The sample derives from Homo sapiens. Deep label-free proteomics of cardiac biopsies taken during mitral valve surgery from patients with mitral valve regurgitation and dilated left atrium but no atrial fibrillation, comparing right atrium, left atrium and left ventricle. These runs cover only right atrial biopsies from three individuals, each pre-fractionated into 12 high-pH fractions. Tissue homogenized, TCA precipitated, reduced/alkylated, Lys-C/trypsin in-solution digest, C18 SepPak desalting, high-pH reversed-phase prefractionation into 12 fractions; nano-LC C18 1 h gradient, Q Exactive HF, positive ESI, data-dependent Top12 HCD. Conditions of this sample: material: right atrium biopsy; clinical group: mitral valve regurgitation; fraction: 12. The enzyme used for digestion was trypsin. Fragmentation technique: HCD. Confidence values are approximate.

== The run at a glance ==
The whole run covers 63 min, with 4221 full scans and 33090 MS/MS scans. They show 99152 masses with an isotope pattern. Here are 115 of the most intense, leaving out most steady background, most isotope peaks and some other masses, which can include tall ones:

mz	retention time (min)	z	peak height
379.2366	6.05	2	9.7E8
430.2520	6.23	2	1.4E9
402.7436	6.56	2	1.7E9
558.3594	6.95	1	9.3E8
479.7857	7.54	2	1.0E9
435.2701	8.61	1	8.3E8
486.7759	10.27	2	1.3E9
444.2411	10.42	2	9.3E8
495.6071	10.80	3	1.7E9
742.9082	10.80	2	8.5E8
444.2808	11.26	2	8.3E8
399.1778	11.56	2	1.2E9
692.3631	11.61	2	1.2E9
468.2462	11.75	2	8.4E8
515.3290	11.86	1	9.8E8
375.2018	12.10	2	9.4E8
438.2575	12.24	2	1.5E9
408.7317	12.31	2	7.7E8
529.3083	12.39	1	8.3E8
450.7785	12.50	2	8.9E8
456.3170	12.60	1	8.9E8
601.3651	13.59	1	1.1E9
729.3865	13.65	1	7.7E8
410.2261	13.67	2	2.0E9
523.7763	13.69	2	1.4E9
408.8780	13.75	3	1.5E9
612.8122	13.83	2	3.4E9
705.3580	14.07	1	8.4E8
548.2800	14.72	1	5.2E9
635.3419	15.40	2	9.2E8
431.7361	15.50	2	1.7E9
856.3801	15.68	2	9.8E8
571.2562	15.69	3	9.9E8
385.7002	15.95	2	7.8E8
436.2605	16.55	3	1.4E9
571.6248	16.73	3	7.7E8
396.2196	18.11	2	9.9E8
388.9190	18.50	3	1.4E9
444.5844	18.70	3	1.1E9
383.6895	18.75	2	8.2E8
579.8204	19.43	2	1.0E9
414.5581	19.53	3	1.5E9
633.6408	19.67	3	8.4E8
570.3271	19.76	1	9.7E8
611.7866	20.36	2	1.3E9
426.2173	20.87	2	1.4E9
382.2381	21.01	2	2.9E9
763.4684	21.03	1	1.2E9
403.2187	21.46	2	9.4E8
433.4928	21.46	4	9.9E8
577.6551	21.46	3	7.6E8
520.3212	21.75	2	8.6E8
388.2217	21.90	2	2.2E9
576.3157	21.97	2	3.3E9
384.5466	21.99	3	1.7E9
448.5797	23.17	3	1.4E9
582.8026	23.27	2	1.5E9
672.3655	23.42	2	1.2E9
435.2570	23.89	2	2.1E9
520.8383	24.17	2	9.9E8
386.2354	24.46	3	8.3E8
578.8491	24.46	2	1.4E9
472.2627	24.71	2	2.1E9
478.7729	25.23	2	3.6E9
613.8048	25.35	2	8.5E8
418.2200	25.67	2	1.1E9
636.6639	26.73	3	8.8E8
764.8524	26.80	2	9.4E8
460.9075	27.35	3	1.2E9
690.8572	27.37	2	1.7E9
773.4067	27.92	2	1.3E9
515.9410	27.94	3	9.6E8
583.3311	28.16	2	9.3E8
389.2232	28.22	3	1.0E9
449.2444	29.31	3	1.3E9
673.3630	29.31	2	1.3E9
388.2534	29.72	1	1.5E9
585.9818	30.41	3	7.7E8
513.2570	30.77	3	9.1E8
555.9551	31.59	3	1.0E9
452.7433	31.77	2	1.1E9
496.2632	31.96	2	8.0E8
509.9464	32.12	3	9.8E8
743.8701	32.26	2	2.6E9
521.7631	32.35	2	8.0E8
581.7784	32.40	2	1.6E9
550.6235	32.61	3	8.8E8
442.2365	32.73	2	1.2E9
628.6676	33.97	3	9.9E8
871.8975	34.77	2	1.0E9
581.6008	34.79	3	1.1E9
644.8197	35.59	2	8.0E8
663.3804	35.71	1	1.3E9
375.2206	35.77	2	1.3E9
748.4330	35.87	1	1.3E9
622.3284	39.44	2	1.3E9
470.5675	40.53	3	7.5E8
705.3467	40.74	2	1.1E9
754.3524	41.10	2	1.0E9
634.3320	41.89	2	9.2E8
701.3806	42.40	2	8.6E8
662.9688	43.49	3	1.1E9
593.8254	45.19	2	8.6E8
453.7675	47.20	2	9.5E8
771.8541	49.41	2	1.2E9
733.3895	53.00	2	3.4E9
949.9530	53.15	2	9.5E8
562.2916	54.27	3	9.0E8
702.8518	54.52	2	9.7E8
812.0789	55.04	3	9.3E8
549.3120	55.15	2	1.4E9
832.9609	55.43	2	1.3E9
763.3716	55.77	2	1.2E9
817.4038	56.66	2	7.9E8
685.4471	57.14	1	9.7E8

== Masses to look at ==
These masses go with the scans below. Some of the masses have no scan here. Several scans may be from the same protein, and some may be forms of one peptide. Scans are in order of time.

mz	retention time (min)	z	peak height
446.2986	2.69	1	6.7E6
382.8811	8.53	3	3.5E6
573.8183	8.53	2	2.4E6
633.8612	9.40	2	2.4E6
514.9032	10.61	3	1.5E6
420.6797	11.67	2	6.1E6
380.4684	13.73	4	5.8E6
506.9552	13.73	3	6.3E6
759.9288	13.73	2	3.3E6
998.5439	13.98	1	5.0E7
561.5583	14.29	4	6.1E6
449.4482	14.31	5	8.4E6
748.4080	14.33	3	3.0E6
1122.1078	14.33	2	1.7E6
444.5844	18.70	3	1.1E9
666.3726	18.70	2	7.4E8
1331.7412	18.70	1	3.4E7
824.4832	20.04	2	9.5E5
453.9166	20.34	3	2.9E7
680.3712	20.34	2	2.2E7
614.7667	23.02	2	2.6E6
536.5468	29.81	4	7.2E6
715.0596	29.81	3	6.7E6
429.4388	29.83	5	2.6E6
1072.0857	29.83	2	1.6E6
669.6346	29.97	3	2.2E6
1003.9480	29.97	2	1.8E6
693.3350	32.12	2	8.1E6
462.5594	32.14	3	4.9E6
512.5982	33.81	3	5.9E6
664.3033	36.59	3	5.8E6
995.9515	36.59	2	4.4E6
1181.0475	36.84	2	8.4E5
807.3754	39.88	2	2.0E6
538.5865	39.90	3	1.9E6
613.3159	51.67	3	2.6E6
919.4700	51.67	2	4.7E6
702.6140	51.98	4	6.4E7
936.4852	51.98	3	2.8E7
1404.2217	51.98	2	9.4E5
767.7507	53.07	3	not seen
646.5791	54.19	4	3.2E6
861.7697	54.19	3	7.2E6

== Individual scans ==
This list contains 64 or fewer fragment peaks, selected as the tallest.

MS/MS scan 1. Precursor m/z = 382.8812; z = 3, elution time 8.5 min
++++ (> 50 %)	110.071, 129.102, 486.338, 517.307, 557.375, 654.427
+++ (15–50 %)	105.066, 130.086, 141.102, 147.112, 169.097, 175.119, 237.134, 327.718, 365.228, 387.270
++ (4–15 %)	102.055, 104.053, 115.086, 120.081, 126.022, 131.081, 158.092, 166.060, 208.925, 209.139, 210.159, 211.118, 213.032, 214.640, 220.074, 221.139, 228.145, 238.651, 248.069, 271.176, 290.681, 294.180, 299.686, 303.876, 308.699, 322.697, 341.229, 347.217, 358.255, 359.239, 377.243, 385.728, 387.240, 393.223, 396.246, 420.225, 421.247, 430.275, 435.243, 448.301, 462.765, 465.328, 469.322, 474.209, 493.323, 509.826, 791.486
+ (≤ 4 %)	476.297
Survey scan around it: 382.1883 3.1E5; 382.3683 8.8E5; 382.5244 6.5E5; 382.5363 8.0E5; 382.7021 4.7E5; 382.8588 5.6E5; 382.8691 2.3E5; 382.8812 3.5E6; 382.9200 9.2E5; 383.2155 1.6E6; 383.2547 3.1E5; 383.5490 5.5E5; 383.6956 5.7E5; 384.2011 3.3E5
Marked peaks: 102.055: immonium E; 104.053: immonium M; 129.102: y1-H2O; 130.086: y1-NH3; 147.112: y1; 211.118: b2-NH3; 228.145: b2; 290.681: b5-H2O^2; 299.686: b5^2; 341.229: b3; 420.225: y4; 435.243: b8^2; 469.322: b4
Rank 1: ARLKEEAAMK
Conf.: good, 90%

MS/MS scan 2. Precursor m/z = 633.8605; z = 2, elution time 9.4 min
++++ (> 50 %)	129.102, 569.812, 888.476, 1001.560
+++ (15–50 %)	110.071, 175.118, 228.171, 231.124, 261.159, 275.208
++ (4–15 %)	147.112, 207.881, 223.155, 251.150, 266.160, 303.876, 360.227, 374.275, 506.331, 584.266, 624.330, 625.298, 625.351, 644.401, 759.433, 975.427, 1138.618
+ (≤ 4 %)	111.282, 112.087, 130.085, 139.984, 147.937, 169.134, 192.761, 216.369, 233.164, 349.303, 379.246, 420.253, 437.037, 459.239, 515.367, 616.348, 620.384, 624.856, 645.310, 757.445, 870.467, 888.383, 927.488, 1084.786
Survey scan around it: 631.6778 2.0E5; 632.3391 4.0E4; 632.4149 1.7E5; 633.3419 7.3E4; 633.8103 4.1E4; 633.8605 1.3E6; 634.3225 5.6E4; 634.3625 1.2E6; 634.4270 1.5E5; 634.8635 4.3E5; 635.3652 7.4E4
Marked peaks: 110.071: immonium H; 112.087: immonium R-NH3; 175.118: y1; 223.155: HI-CO internal; 251.150: HI internal; 266.160: b2; 379.246: b3; 515.367: y4; 569.812: y9^2; 624.856: p-H2O^2; 625.351: p-NH3^2; 644.401: y5; 759.433: y6; 870.467: y7-H2O; 888.476: y7; 1001.560: y8; 1138.618: y9
Rank 1: KHIEDEKLVR
Conf.: firm, 99%

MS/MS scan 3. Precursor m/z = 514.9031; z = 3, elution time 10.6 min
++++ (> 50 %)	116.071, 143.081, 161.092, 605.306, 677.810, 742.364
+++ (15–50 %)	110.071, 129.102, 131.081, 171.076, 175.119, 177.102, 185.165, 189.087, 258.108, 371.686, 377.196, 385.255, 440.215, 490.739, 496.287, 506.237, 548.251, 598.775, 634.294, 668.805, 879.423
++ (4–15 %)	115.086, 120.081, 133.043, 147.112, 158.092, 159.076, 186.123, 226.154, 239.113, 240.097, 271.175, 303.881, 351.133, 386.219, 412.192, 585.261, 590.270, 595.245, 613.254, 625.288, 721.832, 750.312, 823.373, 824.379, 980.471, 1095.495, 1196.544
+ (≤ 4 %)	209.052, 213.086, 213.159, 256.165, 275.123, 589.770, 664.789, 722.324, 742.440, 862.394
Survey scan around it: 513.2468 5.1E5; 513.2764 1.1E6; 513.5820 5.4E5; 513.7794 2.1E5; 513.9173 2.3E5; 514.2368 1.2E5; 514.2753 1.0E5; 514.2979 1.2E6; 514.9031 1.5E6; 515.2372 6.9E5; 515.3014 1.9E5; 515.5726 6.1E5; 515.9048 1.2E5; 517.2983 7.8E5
Marked peaks: 110.071: immonium H; 131.081: SA-CO internal; 158.092: y1-NH3; 159.076: SA internal; 161.092: a2; 171.076: b2-H2O; 175.119: y1; 189.087: b2; 239.113: TH internal; 258.108: b3-H2O; 275.123: HH internal; 371.686: y6^2; 377.196: y3; 440.215: y7^2; 490.739: y8^2; 506.237: y4; 548.251: y9^2; 589.770: y10-H2O^2; 598.775: y10^2; 605.306: y5; 625.288: y11-H2O^2; 634.294: y11^2; 668.805: y12-H2O^2; 677.810: y12^2; 742.364: y6; 862.394: y7-NH3; 879.423: y7; 980.471: y8; 1095.495: y9; 1196.544: y10
Rank 1: STSATDTHHVEMAR
Conf.: firm, 99%

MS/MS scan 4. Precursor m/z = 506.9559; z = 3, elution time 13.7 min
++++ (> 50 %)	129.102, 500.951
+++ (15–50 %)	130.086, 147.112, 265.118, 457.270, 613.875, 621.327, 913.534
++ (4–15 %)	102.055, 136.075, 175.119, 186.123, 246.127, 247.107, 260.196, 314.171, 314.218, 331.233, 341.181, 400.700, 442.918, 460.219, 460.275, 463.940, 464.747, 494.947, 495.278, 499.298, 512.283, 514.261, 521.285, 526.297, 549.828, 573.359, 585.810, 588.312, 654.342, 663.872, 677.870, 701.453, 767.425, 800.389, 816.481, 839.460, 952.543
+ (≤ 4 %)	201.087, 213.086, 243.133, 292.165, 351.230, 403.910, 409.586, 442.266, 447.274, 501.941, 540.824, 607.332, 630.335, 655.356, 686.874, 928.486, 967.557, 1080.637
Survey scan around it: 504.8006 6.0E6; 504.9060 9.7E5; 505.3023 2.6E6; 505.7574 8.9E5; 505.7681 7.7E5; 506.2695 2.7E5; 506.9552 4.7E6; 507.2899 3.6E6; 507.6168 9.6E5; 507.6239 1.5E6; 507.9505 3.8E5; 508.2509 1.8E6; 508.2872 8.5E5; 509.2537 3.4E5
Marked peaks: 102.055: a1; 129.102: y1-H2O; 130.086: y1-NH3; 136.075: immonium Y; 147.112: y1; 186.123: KG internal; 201.087: EA internal; 213.086: PD internal; 243.133: IE internal; 260.196: y2; 265.118: a2; 292.165: YK internal; 314.171: IEA internal; 314.218: KGK internal; 331.233: y3; 341.181: KPD internal; 351.230: y6^2; 400.700: b7-H2O^2; 409.586: y11^3; 442.266: y4-H2O; 457.270: y8^2; 460.219: b4-H2O; 460.275: y4; 463.940: y12^3; 464.747: b8-H2O^2; 500.951: p-H2O^3; 521.285: b9-H2O^2; 540.824: y10-H2O^2; 549.828: y10^2; 573.359: y5; 585.810: b10-H2O^2; 588.312: b5-H2O; 613.875: y11^2; 621.327: b11-H2O^2; 630.335: b11^2; 654.342: PDKIEA internal; 677.870: b12-H2O^2; 686.874: b12^2; 701.453: y6; 800.389: b7-H2O; 816.481: y7; 913.534: y8; 928.486: b8-H2O; 1080.637: y10-H2O
Rank 1: EYKGKPDKIEALK
Conf.: firm, 99%

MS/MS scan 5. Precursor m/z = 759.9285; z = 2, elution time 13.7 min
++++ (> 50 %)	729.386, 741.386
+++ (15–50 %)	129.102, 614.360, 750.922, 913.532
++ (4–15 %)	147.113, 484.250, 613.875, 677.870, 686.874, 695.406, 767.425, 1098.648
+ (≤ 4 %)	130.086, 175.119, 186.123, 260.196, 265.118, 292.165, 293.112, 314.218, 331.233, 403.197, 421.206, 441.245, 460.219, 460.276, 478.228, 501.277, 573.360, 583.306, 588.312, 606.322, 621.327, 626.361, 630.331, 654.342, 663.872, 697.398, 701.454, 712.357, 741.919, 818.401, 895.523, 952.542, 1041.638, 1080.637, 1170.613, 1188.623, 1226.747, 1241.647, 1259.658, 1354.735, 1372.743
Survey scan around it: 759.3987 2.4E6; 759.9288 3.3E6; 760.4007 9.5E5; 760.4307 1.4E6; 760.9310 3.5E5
The same neutral mass as scan 4, in a different charge state and at about the same time. Shared peaks include scan 4's y1, y2, y3, y4, y5, y6, y8 and y11^2.
Marked peaks: 129.102: y1-H2O; 130.086: y1-NH3; 147.113: y1; 260.196: y2; 265.118: a2; 293.112: b2; 314.218: KGK internal; 331.233: y3; 403.197: b3-H2O; 421.206: b3; 460.219: b4-H2O; 460.276: y4; 478.228: b4; 573.360: y5; 583.306: PDKIE internal; 588.312: b5-H2O; 606.322: b5; 613.875: y11^2; 621.327: b11-H2O^2; 630.331: b11^2; 654.342: PDKIEA internal; 677.870: b12-H2O^2; 686.874: b12^2; 695.406: y12^2; 701.454: y6; 750.922: p-H2O^2; 818.401: b7; 895.523: y8-H2O; 913.532: y8; 1080.637: y10-H2O; 1098.648: y10; 1170.613: b10-H2O; 1188.623: b10; 1226.747: y11; 1241.647: b11-H2O; 1259.658: b11; 1354.735: b12-H2O; 1372.743: b12
Rank 1: EYKGKPDKIEALK
Conf.: firm, 99%

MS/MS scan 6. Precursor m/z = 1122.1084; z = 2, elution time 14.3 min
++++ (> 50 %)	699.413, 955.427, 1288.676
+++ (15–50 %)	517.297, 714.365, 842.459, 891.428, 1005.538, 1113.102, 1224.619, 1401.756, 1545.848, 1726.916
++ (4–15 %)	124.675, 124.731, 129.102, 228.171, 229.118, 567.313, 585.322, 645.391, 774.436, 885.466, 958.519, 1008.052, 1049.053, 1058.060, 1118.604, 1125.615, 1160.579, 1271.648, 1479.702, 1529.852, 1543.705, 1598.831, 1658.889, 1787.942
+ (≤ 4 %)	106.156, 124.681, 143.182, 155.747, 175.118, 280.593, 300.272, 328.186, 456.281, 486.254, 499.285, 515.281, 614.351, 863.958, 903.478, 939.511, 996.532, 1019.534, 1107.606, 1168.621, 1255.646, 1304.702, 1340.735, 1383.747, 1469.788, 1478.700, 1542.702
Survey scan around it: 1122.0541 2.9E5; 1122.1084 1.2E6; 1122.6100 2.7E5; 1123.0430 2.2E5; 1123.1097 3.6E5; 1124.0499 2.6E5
Marked peaks: 129.102: y1-H2O; 229.118: b2; 328.186: b3; 456.281: b4; 486.254: EVKE internal; 499.285: y5-H2O; 515.281: KEEK internal; 517.297: y5; 567.313: b5-H2O; 585.322: b5; 645.391: y6; 714.365: b6; 774.436: y7; 842.459: b7; 863.958: b15^2; 885.466: y8-H2O; 903.478: y8; 939.511: b8; 958.519: y17^2; 996.532: b18-H2O^2; 1005.538: b18^2; 1008.052: y18^2; 1049.053: b19^2; 1107.606: b10-H2O; 1113.102: p-H2O^2; 1118.604: y10; 1125.615: b10; 1304.702: y12; 1340.735: b12; 1383.747: y13-H2O; 1401.756: y13; 1469.788: b13; 1529.852: y14; 1598.831: b14; 1658.889: y15; 1726.916: b15; 1787.942: y16
Rank 1: VEVKEEKPSVSKEEKPSVSK
Conf.: firm, 99%

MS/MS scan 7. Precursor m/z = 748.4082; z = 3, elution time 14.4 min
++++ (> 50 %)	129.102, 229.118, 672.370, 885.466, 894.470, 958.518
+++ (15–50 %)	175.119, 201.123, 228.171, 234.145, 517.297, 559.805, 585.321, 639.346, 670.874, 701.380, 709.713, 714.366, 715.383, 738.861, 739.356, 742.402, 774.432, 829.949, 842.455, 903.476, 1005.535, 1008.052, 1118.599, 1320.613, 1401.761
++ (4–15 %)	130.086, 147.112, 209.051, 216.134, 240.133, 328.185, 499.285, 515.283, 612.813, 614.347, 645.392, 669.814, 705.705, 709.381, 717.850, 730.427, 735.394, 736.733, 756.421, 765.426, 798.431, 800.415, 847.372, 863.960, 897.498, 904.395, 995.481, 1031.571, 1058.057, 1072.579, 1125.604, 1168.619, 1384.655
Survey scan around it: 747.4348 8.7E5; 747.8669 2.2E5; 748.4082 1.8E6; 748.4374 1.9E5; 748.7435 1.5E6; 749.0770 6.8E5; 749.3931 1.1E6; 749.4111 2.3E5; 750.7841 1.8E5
Same neutral mass as scan 6, at another charge and at about the same time. The peaks in common include scan 6's y5, y6, y7, y8, y10, y13, y17^2 and y18^2.
Marked peaks: 129.102: y1-H2O; 130.086: y1-NH3; 147.112: y1; 201.123: a2; 216.134: y2-H2O; 228.171: VK internal; 229.118: b2; 234.145: y2; 328.185: b3; 499.285: y5-H2O; 515.283: KEEK internal; 517.297: y5; 559.805: y10^2; 585.321: b5; 639.346: y17^3; 645.392: y6; 670.874: b12^2; 672.370: y18^3; 701.380: y13^2; 714.366: b6; 715.383: y19^3; 735.394: b13^2; 742.402: p-H2O^3; 756.421: y7-H2O; 765.426: y14^2; 774.432: y7; 829.949: y15^2; 842.455: b7; 863.960: b15^2; 885.466: y8-H2O; 894.470: y16^2; 903.476: y8; 958.518: y17^2; 1005.535: b18^2; 1008.052: y18^2; 1031.571: y9; 1072.579: y19^2; 1118.599: y10; 1125.604: b10; 1401.761: y13
Rank 1: VEVKEEKPSVSKEEKPSVSK
Conf.: firm, 99%

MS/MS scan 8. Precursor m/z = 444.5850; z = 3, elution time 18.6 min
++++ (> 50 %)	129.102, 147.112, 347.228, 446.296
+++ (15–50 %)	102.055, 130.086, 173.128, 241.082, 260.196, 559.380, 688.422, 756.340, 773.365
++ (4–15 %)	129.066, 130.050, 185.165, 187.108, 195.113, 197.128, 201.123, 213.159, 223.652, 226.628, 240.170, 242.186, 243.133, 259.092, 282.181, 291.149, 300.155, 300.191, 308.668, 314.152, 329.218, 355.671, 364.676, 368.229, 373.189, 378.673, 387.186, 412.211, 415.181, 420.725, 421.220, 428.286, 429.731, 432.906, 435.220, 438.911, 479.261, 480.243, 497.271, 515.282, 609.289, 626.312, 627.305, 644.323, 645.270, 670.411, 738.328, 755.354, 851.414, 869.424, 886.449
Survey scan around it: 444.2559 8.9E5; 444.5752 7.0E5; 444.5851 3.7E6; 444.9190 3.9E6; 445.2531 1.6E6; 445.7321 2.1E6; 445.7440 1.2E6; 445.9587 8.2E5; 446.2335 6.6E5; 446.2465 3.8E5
Marked peaks: 102.055: immonium E; 129.102: b2^2; 130.086: y1-NH3; 147.112: y1; 173.128: SL-CO internal; 185.165: LV-CO internal; 187.108: VS internal; 201.123: SL internal; 213.159: LV internal; 223.652: y4^2; 240.170: b2-NH3; 241.082: EE-H2O internal; 242.186: y2-H2O; 243.133: EL internal; 259.092: EE internal; 260.196: y2; 282.181: LVS-H2O internal; 300.191: LVS internal; 314.152: b5-NH3^2; 329.218: y3-H2O; 347.228: y3; 368.229: b3-H2O; 378.673: b6-NH3^2; 387.186: b6^2; 428.286: y4-H2O; 435.220: b7-NH3^2; 438.911: p-NH3^3; 446.296: y4; 497.271: b4-H2O; 515.282: b4; 559.380: y5; 626.312: b5-H2O; 644.323: b5; 670.411: y6-H2O; 688.422: y6; 755.354: b6-H2O; 756.340: b6-NH3; 773.365: b6; 869.424: b7-NH3; 886.449: b7
Rank 1: KKEEEELVSLK
Conf.: firm, 99%

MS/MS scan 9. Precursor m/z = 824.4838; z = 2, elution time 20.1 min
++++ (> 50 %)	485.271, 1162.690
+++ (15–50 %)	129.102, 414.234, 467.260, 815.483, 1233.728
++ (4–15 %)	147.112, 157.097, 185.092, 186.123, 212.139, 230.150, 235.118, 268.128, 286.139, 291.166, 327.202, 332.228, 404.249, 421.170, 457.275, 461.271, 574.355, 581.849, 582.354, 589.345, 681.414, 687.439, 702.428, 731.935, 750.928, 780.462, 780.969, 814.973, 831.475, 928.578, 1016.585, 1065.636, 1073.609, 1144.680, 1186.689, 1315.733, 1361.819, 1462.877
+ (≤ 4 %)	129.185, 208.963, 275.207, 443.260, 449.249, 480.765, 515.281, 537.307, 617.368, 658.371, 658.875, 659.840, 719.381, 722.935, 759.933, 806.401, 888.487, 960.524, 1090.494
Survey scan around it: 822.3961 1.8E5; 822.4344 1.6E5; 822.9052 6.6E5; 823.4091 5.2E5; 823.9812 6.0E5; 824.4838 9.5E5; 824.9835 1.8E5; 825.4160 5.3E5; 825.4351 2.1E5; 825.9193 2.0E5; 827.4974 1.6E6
Marked peaks: 129.102: y1-H2O; 147.112: y1; 157.097: a2; 185.092: b2; 186.123: GK internal; 212.139: TK-H2O internal; 230.150: TK internal; 235.118: PH internal; 268.128: b3-H2O; 275.207: y2; 286.139: b3; 327.202: PTK internal; 332.228: y3; 414.234: b4; 443.260: y4-H2O; 457.275: a5; 461.271: y4; 467.260: b5-H2O; 480.765: b9^2; 485.271: b5; 537.307: b10^2; 574.355: y5; 581.849: y10^2; 582.354: y10^2 isotope; 589.345: PHLQL internal; 617.368: y11^2; 658.371: b12^2; 658.875: b12^2 isotope; 681.414: y12^2; 687.439: y6; 702.428: PHLQLI internal; 719.381: b7; 722.935: y13-H2O^2; 731.935: y13^2; 750.928: b14^2; 780.462: y14^2; 780.969: y14^2 isotope; 814.973: p-H2O^2; 928.578: y8; 960.524: b9; 1065.636: y9; 1073.609: b10; 1144.680: y10-H2O; 1162.690: y10; 1186.689: b11; 1233.728: y11; 1315.733: b12; 1361.819: y12; 1462.877: y13
Rank 1: SPTKAPHLQLIEGKK selected as M+1
Conf.: firm, 99%

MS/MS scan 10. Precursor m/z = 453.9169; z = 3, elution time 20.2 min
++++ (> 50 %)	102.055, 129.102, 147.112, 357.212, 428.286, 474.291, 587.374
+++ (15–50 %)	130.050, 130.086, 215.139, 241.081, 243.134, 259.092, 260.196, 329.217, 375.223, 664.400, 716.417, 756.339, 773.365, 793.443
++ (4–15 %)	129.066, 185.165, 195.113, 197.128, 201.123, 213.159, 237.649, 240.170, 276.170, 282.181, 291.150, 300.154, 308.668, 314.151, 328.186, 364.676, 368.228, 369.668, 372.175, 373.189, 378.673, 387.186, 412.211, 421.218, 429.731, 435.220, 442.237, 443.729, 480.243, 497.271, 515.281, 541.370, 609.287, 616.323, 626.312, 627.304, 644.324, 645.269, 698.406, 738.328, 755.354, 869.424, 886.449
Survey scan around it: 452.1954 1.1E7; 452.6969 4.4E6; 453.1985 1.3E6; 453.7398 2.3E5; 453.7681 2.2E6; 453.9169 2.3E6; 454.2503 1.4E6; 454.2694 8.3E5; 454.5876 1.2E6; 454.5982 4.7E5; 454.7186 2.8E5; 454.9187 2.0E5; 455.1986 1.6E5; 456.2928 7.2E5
Compared with scan 8, the neutral mass is about 28.00 Da heavier. The peaks in common include that scan's b2^2, b4, b5, b6, b6^2, b7, y1 and y2. Moved by the same mass, divided by the ion's charge: that scan's y3 to 375.223, y4 to 474.291, y4^2 to 237.649, y5 to 587.374, y6 to 716.417.
Marked peaks: 102.055: immonium E; 129.102: b2^2; 130.086: y1-NH3; 147.112: y1; 185.165: LV-CO internal; 213.159: LV internal; 215.139: EL-CO internal; 237.649: y4^2; 240.170: b2-NH3; 241.081: EE-H2O internal; 243.134: EL internal; 259.092: EE internal; 260.196: y2; 314.151: b5-NH3^2; 328.186: LVS(+27.99) internal; 357.212: y3-H2O; 368.228: b3-H2O; 372.175: EEL internal; 375.223: y3; 378.673: b6-NH3^2; 387.186: b6^2; 435.220: b7-NH3^2; 443.729: b7^2; 474.291: y4; 497.271: b4-H2O; 515.281: b4; 587.374: y5; 616.323: y10^2; 626.312: b5-H2O; 644.324: b5; 698.406: y6-H2O; 716.417: y6; 755.354: b6-H2O; 756.339: b6-NH3; 773.365: b6; 869.424: b7-NH3; 886.449: b7
Rank 1: KKEEEELVS(+27.99)LK
Conf.: good, 90%

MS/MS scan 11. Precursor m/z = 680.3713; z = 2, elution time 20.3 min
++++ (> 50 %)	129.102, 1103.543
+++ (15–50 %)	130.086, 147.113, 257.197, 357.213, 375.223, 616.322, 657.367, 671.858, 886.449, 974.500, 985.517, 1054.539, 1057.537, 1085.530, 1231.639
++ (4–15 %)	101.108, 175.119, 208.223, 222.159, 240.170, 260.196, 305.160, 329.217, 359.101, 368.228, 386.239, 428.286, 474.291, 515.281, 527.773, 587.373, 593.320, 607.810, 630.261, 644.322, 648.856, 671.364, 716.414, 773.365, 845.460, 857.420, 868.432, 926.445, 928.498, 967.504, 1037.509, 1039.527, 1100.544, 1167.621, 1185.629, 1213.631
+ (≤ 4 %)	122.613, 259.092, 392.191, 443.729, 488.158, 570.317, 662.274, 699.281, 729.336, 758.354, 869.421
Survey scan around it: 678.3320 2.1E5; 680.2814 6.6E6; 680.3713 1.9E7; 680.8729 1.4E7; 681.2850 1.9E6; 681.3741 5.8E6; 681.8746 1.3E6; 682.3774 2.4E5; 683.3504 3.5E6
The same neutral mass as scan 10, at another charge and at about the same time. Shared peaks include scan 10's b7^2, y1, y2, y3, y4, y5, y6 and y10^2.
Marked peaks: 101.108: a1; 129.102: y1-H2O; 130.086: y1-NH3; 147.113: y1; 240.170: b2-NH3; 257.197: b2; 259.092: EE internal; 260.196: y2; 357.213: y3-H2O; 368.228: b3-H2O; 375.223: y3; 386.239: b3; 443.729: b7^2; 474.291: y4; 515.281: b4; 587.373: y5; 607.810: y10-NH3^2; 616.322: y10^2; 644.322: b5; 671.364: p-H2O^2; 671.858: p-NH3^2; 716.414: y6; 773.365: b6; 845.460: y7; 868.432: b7-H2O; 869.421: b7-NH3; 886.449: b7; 967.504: b8-H2O; 974.500: y8; 985.517: b8; 1085.530: y9-H2O; 1100.544: b9; 1103.543: y9; 1185.629: a10; 1213.631: b10; 1231.639: y10
Rank 1: KKEEEELVS(+27.99)LK
Conf.: good, 90%

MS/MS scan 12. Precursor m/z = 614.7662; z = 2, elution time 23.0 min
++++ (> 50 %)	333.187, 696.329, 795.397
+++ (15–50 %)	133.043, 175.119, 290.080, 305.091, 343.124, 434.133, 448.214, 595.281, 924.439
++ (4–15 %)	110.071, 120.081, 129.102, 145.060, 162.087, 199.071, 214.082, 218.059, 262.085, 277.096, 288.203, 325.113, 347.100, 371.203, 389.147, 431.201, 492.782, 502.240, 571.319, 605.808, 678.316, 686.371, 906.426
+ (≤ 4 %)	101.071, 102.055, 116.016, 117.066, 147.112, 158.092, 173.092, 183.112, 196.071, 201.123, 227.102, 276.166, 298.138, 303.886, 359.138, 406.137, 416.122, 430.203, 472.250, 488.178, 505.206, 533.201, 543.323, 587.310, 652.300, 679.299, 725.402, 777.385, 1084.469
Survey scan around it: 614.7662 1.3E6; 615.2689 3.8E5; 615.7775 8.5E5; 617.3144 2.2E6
Marked peaks: 102.055: immonium E; 117.066: a2; 120.081: immonium F; 133.043: immonium C(cam); 145.060: b2; 158.092: y1-NH3; 175.119: y1; 183.112: VT-H2O internal; 201.123: VT internal; 218.059: GC(+57.02) internal; 262.085: C(+57.02)E-CO internal; 276.166: y2; 277.096: a3; 290.080: C(+57.02)E internal; 305.091: b3; 333.187: y3; 347.100: GC(+57.02)E internal; 389.147: C(+57.02)EV internal; 406.137: a4; 416.122: b4-H2O; 430.203: y4-H2O; 434.133: b4; 448.214: y4; 505.206: a5; 533.201: b5; 595.281: y5; 678.316: y6-H2O; 679.299: y6-NH3; 696.329: y6; 777.385: y7-H2O; 795.397: y7; 906.426: y8-H2O; 924.439: y8; 1084.469: y9
Rank 1: SGC(+57.02)EVTFN(+0.98)GTR
Conf.: firm, 99%

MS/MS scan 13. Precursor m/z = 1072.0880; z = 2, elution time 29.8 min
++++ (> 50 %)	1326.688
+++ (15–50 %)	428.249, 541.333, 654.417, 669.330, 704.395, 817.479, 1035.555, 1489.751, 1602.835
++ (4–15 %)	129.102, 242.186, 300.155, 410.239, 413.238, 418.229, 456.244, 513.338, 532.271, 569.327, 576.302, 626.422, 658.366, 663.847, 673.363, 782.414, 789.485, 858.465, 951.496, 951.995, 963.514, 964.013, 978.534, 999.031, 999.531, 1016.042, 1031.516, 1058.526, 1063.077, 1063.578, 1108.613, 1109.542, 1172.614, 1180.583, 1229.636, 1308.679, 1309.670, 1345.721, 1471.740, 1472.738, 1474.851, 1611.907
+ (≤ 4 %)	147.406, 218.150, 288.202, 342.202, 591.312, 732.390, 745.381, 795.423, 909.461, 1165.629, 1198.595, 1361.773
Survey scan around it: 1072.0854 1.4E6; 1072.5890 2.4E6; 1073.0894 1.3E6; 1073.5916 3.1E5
Marked peaks: 129.102: y1-H2O; 218.150: y2; 242.186: b2; 300.155: ADI internal; 342.202: DII internal; 410.239: b4-H2O; 413.238: ADII internal; 418.229: y4; 428.249: b4; 513.338: a5; 532.271: y5; 541.333: b5; 626.422: a6; 654.417: b6; 663.847: y13^2; 669.330: y6; 745.381: y14^2; 782.414: y7; 789.485: a7; 817.479: b7; 858.465: y16^2; 951.496: y18^2; 951.995: y18^2 isotope; 963.514: b18^2; 964.013: b18^2 isotope; 978.534: y9; 999.031: b19^2; 999.531: b19^2 isotope; 1035.555: y10; 1063.077: p-H2O^2; 1063.578: p-NH3^2; 1108.613: b10; 1165.629: b11; 1172.614: y11; 1229.636: y12; 1308.679: y13-H2O; 1309.670: y13-NH3; 1326.688: y13; 1471.740: y14-H2O; 1472.738: y14-NH3; 1474.851: b14; 1489.751: y14; 1602.835: y15; 1611.907: b15
Rank 1: IKADIIYPGHGPVIHNAEAK
Conf.: firm, 99%

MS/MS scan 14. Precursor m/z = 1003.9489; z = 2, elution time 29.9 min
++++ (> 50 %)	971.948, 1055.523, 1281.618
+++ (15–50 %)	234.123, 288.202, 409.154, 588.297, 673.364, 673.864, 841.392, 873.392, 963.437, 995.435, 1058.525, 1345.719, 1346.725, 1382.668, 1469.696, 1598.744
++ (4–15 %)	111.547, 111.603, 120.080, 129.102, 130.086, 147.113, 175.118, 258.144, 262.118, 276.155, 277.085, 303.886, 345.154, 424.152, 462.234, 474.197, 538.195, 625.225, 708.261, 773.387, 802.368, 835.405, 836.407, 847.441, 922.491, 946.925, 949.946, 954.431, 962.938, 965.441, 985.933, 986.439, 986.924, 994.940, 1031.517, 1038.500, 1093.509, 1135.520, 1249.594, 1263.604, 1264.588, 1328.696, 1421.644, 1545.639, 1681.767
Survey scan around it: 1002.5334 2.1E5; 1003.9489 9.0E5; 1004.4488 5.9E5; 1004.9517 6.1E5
Marked peaks: 120.080: immonium F; 129.102: y1-H2O; 130.086: y1-NH3; 147.113: y1; 234.123: a2; 258.144: y2-H2O; 262.118: b2; 276.155: y2; 277.085: M(+15.99)E internal; 345.154: b3-CH4SO; 409.154: b3; 424.152: FM(+15.99)E internal; 462.234: y3; 474.197: b4-CH4SO; 538.195: b4; 625.225: b5; 708.261: b6-H2O; 802.368: y6; 841.392: y14-CH4SO^2; 873.392: y14^2; 946.925: y15^2; 971.948: p-CH4SO^2; 994.940: p-H2O^2; 995.435: p-NH3^2; 1038.500: y8-NH3; 1055.523: y8; 1263.604: y10-H2O; 1264.588: y10-NH3; 1281.618: y10; 1382.668: y11; 1469.696: y12; 1598.744: y13; 1681.767: y14-CH4SO
Rank 1: NFM(+15.99)ESTPEPRPNEWEK
Conf.: firm, 99%

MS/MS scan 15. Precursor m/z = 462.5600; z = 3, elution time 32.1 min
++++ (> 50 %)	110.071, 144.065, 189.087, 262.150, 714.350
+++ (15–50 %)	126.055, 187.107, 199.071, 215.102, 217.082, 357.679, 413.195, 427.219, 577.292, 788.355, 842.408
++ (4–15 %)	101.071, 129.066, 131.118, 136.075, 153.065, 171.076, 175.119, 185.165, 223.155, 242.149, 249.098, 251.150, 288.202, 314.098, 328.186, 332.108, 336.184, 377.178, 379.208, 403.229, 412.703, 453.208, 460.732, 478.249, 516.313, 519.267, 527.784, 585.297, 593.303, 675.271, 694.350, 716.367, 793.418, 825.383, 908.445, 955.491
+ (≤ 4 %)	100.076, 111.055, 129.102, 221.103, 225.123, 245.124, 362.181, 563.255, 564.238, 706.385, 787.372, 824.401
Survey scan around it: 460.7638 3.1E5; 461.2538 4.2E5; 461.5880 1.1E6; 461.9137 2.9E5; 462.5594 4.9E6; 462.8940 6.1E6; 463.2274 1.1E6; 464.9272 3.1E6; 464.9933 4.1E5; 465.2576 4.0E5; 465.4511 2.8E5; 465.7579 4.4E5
Marked peaks: 101.071: immonium Q; 110.071: immonium H; 175.119: y1; 187.107: DV-CO internal; 189.087: a2; 199.071: b2-H2O; 215.102: DV internal; 217.082: b2; 223.155: HL-CO internal; 242.149: LQ internal; 245.124: y2-NH3; 251.150: HL internal; 262.150: y2; 314.098: b3-H2O; 328.186: DVL internal; 332.108: b3; 357.679: y6^2; 377.178: y3; 379.208: LQH internal; 412.703: y7-H2O^2; 413.195: y7-NH3^2; 453.208: HLSD internal; 478.249: y8^2; 519.267: y9-NH3^2; 527.784: y9^2; 577.292: y5; 585.297: y10^2; 714.350: y6; 824.401: y7-H2O; 825.383: y7-NH3; 842.408: y7; 955.491: y8
Rank 1: DTDVLQHLSDSR
Conf.: firm, 99%

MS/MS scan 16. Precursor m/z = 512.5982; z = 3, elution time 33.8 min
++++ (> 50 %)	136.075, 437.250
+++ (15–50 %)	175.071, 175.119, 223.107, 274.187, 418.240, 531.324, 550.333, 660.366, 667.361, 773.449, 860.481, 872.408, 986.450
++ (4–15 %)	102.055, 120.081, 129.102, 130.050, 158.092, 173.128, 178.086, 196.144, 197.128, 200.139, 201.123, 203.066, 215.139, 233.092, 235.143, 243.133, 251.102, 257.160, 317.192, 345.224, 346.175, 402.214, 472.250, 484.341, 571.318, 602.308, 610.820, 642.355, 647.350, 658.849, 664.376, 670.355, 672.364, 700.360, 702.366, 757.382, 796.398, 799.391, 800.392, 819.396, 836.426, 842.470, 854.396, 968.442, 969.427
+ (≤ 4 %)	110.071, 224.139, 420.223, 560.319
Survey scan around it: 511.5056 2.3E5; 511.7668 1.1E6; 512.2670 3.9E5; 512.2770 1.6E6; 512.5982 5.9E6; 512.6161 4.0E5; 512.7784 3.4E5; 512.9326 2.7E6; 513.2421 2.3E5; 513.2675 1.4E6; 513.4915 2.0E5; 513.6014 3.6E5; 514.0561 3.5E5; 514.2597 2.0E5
Marked peaks: 102.055: immonium E; 136.075: immonium Y; 158.092: y1-NH3; 173.128: SL-CO internal; 175.071: a2; 175.119: y1; 201.123: SL internal; 203.066: b2; 257.160: y2-NH3; 274.187: y2; 420.223: y3-NH3; 437.250: y3; 472.250: b4; 550.333: y4; 571.318: b5; 602.308: y10-NH3^2; 610.820: y10^2; 647.350: y5-NH3; 658.849: y11-NH3^2; 664.376: y5; 667.361: y11^2; 672.364: a6; 700.360: b6; 702.366: y12-NH3^2; 757.382: b7; 819.396: y7-NH3; 836.426: y7; 854.396: b8-H2O; 872.408: b8; 968.442: b9-H2O; 969.427: b9-NH3; 986.450: b9
Rank 1: N(+0.98)SLRVEGDNIYVR
Conf.: firm, 98%

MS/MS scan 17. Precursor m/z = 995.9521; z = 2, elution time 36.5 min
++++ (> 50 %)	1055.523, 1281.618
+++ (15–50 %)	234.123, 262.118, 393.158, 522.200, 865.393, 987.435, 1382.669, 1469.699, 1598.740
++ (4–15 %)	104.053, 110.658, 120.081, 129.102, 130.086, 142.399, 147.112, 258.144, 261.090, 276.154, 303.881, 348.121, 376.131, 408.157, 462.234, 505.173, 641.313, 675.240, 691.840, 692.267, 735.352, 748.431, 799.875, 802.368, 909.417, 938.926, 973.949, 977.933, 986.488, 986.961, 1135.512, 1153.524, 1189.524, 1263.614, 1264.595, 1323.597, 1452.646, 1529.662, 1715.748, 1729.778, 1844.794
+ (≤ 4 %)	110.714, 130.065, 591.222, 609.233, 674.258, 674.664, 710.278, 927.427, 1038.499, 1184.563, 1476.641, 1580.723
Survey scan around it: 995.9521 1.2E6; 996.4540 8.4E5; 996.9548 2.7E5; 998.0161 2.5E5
Against scan 14, the neutral mass is about 15.99 Da lighter. Recurring here: scan 14's y2, y3, y6, y8, y10, y11, y12 and y13. Moved by the same mass, divided by the ion's charge: scan 14's b3 to 393.158, b4 to 522.200, b5 to 609.233, y14^2 to 865.393, y15^2 to 938.926.
Marked peaks: 104.053: immonium M; 120.081: immonium F; 129.102: y1-H2O; 130.086: y1-NH3; 147.112: y1; 234.123: a2; 258.144: y2-H2O; 261.090: ME internal; 262.118: b2; 276.154: y2; 348.121: MES internal; 376.131: b3-NH3; 393.158: b3; 408.157: FME internal; 462.234: y3; 505.173: b4-NH3; 522.200: b4; 591.222: b5-H2O; 609.233: b5; 641.313: y10^2; 691.840: y11^2; 692.267: b6-H2O; 710.278: b6; 735.352: y12^2; 799.875: y13^2; 802.368: y6; 865.393: y14^2; 938.926: y15^2; 987.435: p-NH3^2; 1038.499: y8-NH3; 1055.523: y8; 1184.563: y9; 1189.524: b10; 1263.614: y10-H2O; 1264.595: y10-NH3; 1281.618: y10; 1382.669: y11; 1469.699: y12; 1529.662: b13; 1580.723: y13-H2O; 1598.740: y13; 1715.748: b14; 1729.778: y14; 1844.794: b15
Rank 1: NFMESTPEPRPNEWEK
Conf.: firm, 99%

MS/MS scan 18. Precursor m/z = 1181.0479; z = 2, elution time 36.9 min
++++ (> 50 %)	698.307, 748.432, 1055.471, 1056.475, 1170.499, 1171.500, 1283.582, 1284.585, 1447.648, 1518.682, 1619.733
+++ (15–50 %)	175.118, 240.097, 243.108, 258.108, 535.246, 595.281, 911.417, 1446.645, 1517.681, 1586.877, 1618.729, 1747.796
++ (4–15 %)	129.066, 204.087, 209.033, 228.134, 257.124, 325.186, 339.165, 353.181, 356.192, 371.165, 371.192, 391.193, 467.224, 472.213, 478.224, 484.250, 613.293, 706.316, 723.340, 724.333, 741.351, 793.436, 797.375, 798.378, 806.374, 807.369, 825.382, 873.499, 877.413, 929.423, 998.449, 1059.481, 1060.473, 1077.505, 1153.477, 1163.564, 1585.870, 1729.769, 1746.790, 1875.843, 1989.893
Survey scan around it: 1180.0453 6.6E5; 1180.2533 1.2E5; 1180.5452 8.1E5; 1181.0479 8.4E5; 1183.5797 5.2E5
Marked peaks: 175.118: y1; 228.134: IN internal; 240.097: b2-H2O; 243.108: NQ internal; 257.124: QQ internal; 258.108: b2; 353.181: b3-H2O; 356.192: QIN internal; 371.165: NQQ internal; 371.192: b3; 391.193: y3; 467.224: b4-H2O; 472.213: NQQT internal; 478.224: y4; 484.250: QINQ internal; 535.246: y5; 595.281: b5-H2O; 613.293: b5; 698.307: y6; 723.340: b6-H2O; 741.351: b6; 797.375: y7; 798.378: y7 isotope; 911.417: y8; 998.449: y9; 1055.471: y10; 1056.475: y10 isotope; 1153.477: y11-NH3; 1170.499: y11; 1171.500: y11 isotope; 1283.582: y12; 1284.585: y12 isotope; 1446.645: y13; 1447.648: y13 isotope; 1517.681: y14; 1518.682: y14 isotope; 1618.729: y15; 1619.733: y15 isotope; 1729.769: y16-NH3; 1746.790: y16; 1747.796: y16 isotope
Rank 1: EQINQQTAYIDGSNVYGSSER selected as M+2
Conf.: firm, 99%

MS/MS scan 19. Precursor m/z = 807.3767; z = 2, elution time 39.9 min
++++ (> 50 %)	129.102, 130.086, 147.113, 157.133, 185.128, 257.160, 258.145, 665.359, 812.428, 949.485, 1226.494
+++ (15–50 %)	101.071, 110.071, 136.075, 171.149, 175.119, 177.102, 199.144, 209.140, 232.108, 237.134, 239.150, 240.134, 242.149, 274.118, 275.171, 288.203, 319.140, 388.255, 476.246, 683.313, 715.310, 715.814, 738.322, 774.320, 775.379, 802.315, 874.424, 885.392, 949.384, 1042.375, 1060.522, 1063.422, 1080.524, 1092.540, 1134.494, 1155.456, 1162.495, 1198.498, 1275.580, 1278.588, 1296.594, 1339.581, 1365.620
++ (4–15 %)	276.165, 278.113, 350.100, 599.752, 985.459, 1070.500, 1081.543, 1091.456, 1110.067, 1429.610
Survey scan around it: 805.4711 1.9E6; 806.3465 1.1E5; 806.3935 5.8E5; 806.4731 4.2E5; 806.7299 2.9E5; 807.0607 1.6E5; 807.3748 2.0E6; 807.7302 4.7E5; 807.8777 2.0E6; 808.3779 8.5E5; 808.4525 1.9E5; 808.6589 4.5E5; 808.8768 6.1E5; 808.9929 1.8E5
Marked peaks: 101.071: immonium Q; 110.071: immonium H; 129.102: y1-H2O; 130.086: y1-NH3; 136.075: immonium Y; 147.113: y1; 157.133: a2; 185.128: b2; 242.149: IQ internal; 257.160: y2-H2O; 258.145: y2-NH3; 275.171: y2; 278.113: GGY internal; 350.100: SN(+0.98)M(+15.99) internal; 388.255: y3; 665.359: y6; 683.313: y12-CH4SO^2; 715.310: y12^2; 715.814: y12^2 isotope; 738.322: b7-CH4SO; 774.320: a7; 775.379: p-CH4SO^2; 802.315: b7; 812.428: y7; 885.392: b8-CH4SO; 949.384: b8; 949.485: y8; 1063.422: b10; 1080.524: y9; 1162.495: b11-CH4SO; 1198.498: a11; 1226.494: b11; 1275.580: b12-CH4SO; 1278.588: y11-CH4SO; 1339.581: b12; 1365.620: y12-CH4SO; 1429.610: y12
Rank 1: ALSN(+0.98)M(+15.99)MHFGGYIQK
Conf.: good, 95%

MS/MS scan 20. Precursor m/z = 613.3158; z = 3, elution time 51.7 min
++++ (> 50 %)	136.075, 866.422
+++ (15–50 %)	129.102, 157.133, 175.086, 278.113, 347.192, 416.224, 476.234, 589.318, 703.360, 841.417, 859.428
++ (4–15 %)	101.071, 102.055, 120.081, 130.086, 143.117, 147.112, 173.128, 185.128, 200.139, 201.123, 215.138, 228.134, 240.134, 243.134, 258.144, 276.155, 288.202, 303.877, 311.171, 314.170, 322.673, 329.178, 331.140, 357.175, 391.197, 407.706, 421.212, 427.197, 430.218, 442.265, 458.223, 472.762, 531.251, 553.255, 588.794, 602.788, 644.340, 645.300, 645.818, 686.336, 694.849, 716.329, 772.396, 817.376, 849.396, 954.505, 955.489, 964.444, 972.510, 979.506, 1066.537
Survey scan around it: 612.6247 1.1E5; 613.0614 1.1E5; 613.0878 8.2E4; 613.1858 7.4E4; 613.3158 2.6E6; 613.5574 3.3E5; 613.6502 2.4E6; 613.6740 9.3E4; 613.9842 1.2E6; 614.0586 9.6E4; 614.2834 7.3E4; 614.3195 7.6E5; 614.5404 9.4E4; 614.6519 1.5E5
Marked peaks: 101.071: immonium Q; 102.055: immonium E; 129.102: y1-H2O; 130.086: y1-NH3; 136.075: immonium Y; 147.112: y1; 173.128: SI-CO internal; 200.139: b2; 201.123: SI internal; 215.138: EL-CO internal; 228.134: NL internal; 243.134: EL internal; 258.144: y2-H2O; 276.155: y2; 278.113: YN internal; 311.171: b3-H2O; 314.170: LEA internal; 322.673: b5^2; 329.178: b3; 331.140: W(+15.99)Q internal; 347.192: y3; 357.175: NLE internal; 391.197: IYN internal; 421.212: b7-H2O^2; 430.218: b7^2; 442.265: b4; 458.223: y4-H2O; 476.234: y4; 531.251: LW(+15.99)QS internal; 588.794: y10-H2O^2; 589.318: y5; 644.340: b5; 686.336: y6-NH3; 703.360: y6; 772.396: b6; 841.417: b7-H2O; 849.396: y7-NH3; 859.428: b7; 866.422: y7; 954.505: b8-H2O; 955.489: b8-NH3; 972.510: b8; 979.506: y8; 1066.537: y9
Rank 1: AKELW(+15.99)QSIYNLEAEK
Conf.: good, 90%

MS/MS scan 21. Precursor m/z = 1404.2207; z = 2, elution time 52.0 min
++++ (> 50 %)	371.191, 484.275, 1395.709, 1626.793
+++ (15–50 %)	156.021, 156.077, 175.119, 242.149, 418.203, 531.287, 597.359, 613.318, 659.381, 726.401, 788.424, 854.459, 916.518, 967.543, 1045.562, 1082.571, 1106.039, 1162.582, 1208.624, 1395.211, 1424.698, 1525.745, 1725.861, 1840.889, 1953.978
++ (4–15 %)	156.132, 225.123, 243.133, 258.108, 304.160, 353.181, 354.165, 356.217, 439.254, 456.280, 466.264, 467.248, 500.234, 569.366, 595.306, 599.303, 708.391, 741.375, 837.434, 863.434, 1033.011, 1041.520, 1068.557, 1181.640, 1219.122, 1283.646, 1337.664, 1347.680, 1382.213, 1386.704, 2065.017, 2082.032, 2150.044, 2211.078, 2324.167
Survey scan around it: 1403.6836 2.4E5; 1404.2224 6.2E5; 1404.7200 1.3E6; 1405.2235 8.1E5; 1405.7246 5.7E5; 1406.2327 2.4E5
Marked peaks: 175.119: y1; 225.123: b2-NH3; 242.149: b2; 243.133: EI internal; 258.108: QE internal; 304.160: y2; 353.181: b3-H2O; 354.165: b3-NH3; 356.217: EII internal; 371.191: b3; 418.203: y3; 456.280: a4; 466.264: b4-H2O; 467.248: b4-NH3; 484.275: b4; 531.287: y4; 569.366: a5; 597.359: b5; 659.381: y5; 708.391: b6-H2O; 726.401: b6; 788.424: y6; 837.434: b7-NH3; 854.459: b7; 863.434: y14^2; 916.518: y7; 967.543: b8; 1033.011: y17-NH3^2; 1041.520: y17^2; 1045.562: y8; 1082.571: b9; 1106.039: y18^2; 1162.582: y19^2; 1181.640: b10; 1208.624: y9; 1219.122: y20^2; 1283.646: y21^2; 1337.664: y10; 1347.680: y22^2; 1395.211: p-H2O^2; 1395.709: p-NH3^2; 1424.698: y11; 1525.745: y12; 1626.793: y13; 1725.861: y14; 1840.889: y15; 1953.978: y16; 2065.017: y17-NH3; 2082.032: y17; 2211.078: y18; 2324.167: y19
Rank 1: IQEIIEQLDVTTSEYEKEKLNER
Conf.: firm, 99%

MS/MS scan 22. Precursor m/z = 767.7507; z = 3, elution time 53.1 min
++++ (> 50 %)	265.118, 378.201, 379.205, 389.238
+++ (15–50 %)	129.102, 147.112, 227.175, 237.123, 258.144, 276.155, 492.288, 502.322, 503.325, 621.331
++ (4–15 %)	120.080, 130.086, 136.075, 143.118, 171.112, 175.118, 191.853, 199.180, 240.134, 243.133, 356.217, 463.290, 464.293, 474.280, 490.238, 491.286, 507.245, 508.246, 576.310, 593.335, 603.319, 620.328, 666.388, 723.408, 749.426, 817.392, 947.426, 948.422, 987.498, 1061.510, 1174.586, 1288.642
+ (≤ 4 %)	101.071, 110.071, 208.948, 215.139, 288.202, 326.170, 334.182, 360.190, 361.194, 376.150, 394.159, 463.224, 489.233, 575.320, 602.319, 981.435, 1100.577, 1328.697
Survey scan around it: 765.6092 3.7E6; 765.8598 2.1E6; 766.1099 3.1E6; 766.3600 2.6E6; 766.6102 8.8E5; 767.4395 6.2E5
Marked peaks: 120.080: immonium F; 129.102: y1-H2O; 130.086: y1-NH3; 143.118: a2; 147.112: y1; 171.112: b2; 240.134: b3-H2O; 258.144: b3; 575.320: a6; 603.319: b6; 817.392: y7; 987.498: y9; 1100.577: y10; 1328.697: y12
Rank 1: VASTPFLAGKEVLGLPDEESIK selected as M+1
Conf.: good, 90%

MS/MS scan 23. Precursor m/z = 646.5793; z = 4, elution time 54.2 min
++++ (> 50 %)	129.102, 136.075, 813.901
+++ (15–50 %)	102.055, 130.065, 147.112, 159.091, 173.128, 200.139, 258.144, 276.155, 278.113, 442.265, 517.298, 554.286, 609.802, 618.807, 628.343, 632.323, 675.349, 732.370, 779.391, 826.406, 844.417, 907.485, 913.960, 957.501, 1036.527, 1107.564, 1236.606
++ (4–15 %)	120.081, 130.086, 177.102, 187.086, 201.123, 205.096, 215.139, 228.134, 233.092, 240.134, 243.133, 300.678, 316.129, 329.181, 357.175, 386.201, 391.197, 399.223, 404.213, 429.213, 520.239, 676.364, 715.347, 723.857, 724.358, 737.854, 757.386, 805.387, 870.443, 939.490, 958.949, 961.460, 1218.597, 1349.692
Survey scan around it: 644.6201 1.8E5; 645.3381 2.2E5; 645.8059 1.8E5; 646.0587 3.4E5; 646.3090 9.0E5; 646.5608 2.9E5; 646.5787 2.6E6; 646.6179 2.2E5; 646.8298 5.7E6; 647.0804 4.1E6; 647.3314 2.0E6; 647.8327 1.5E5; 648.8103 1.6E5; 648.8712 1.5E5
Compared with scan 20, this peptide measures about 745.36 Da heavier. Shared peaks include scan 20's b2, b3, b4, y1 and y2.
Marked peaks: 102.055: immonium E; 120.081: immonium F; 129.102: y1-H2O; 130.086: y1-NH3; 136.075: immonium Y; 147.112: y1; 159.091: immonium W; 173.128: SI-CO internal; 200.139: b2; 201.123: SI internal; 215.139: EL-CO internal; 228.134: NL internal; 243.133: EL internal; 258.144: y2-H2O; 276.155: y2; 278.113: YN internal; 316.129: WQ(+0.98) internal; 329.181: b3; 357.175: NLE internal; 386.201: y3-H2O; 391.197: IYN internal; 404.213: y3; 429.213: ELW internal; 442.265: b4; 517.298: y4; 520.239: YNLE internal; 554.286: y9^2; 609.802: y10-H2O^2; 618.807: y10^2; 628.343: b5; 632.323: y5; 675.349: y11^2; 723.857: y12-NH3^2; 724.358: y12-NH3^2 isotope; 732.370: y12^2; 757.386: b6; 779.391: y6; 805.387: y13-NH3^2; 813.901: y13^2; 826.406: b7-H2O; 844.417: b7; 870.443: y14^2; 907.485: y7; 913.960: y15^2; 939.490: b8-H2O; 957.501: b8; 1036.527: y8; 1107.564: y9; 1218.597: y10-H2O; 1236.606: y10; 1349.692: y11
Rank 1: AKELWQ(+0.98)SIYNLEAEKFDLQEK
Conf.: firm, 99%

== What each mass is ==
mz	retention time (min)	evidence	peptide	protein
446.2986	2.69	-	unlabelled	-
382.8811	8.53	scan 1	ARLKEEAAMK	FAM162A
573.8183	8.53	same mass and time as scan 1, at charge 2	ARLKEEAAMK	FAM162A
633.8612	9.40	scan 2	KHIEDEKLVR	BCKDK
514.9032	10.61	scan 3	STSATDTHHVEMAR	BCKDK
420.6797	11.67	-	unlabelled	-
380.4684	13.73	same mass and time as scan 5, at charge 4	EYKGKPDKIEALK	ABCA8
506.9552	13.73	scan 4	EYKGKPDKIEALK	ABCA8
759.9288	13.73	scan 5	EYKGKPDKIEALK	ABCA8
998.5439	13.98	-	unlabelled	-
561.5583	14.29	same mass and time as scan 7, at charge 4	VEVKEEKPSVSKEEKPSVSK	EPB41L2
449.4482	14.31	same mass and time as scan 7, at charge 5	VEVKEEKPSVSKEEKPSVSK	EPB41L2
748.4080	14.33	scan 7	VEVKEEKPSVSKEEKPSVSK	EPB41L2
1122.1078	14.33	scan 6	VEVKEEKPSVSKEEKPSVSK	EPB41L2
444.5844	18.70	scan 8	KKEEEELVSLK	TNNT2
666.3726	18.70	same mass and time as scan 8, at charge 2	KKEEEELVSLK	TNNT2
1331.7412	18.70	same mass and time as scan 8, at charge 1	KKEEEELVSLK	TNNT2
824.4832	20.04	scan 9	SPTKAPHLQLIEGKK selected as M+1	EPB41L2
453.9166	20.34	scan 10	KKEEEELVS(+27.99)LK	TNNT2
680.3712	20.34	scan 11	KKEEEELVS(+27.99)LK	TNNT2
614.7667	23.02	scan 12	SGC(+57.02)EVTFN(+0.98)GTR	TMEM143
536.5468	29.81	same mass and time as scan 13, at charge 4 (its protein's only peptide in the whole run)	IKADIIYPGHGPVIHNAEAK	LACTB2 (rests on one peptide)
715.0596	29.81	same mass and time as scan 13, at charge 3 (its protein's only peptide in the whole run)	IKADIIYPGHGPVIHNAEAK	LACTB2 (rests on one peptide)
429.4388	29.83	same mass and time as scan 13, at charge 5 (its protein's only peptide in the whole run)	IKADIIYPGHGPVIHNAEAK	LACTB2 (rests on one peptide)
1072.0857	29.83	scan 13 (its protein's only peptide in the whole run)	IKADIIYPGHGPVIHNAEAK	LACTB2 (rests on one peptide)
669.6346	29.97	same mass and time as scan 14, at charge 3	NFM(+15.99)ESTPEPRPNEWEK	EPB41L2
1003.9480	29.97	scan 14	NFM(+15.99)ESTPEPRPNEWEK	EPB41L2
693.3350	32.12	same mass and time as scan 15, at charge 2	DTDVLQHLSDSR	CPT1B
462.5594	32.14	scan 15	DTDVLQHLSDSR	CPT1B
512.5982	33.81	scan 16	N(+0.98)SLRVEGDNIYVR	EPB41L2
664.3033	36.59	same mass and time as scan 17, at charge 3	NFMESTPEPRPNEWEK	EPB41L2
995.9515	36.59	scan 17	NFMESTPEPRPNEWEK	EPB41L2
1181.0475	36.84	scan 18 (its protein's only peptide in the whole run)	EQINQQTAYIDGSNVYGSSER selected as M+2	PXDNL (rests on one peptide)
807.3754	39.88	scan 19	ALSN(+0.98)M(+15.99)MHFGGYIQK	TNNT2
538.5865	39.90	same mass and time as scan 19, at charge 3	ALSN(+0.98)M(+15.99)MHFGGYIQK	TNNT2
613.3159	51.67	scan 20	AKELW(+15.99)QSIYNLEAEK	TNNT2
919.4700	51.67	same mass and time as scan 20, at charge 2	AKELW(+15.99)QSIYNLEAEK	TNNT2
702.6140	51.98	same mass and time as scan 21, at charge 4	IQEIIEQLDVTTSEYEKEKLNER	HSPD1
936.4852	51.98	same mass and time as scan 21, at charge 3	IQEIIEQLDVTTSEYEKEKLNER	HSPD1
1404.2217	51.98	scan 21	IQEIIEQLDVTTSEYEKEKLNER	HSPD1
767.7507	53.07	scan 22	VASTPFLAGKEVLGLPDEESIK selected as M+1	ABCA8
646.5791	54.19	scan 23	AKELWQ(+0.98)SIYNLEAEKFDLQEK	TNNT2
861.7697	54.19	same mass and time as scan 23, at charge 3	AKELWQ(+0.98)SIYNLEAEKFDLQEK	TNNT2

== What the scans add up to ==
- Scans 2 and 3: 2 peptides of Branched-chain alpha-ketoacid dehydrogenase kinase (BCKDK, O14874). These scans cover residues 31-44 and 178-187 of its 412 residues.
- Scans 4, 5 and 22: 2 peptides of ABC-type organic anion transporter ABCA8 (ABCA8, O94911). These scans cover residues 93-114 and 488-500 of its 1621 residues.
- Scans 6, 7, 9, 14, 16 and 17: 4 peptides of Band 4.1-like protein 2 (EPB41L2, O43491). These scans cover residues 141-160, 598-625 and 654-669 of its 1005 residues.
- Scans 8, 10, 11, 19, 20 and 23: 4 peptides of Troponin T, cardiac muscle (TNNT2, P45379). These scans cover residues 124-134, 187-200 and 243-263 of its 298 residues.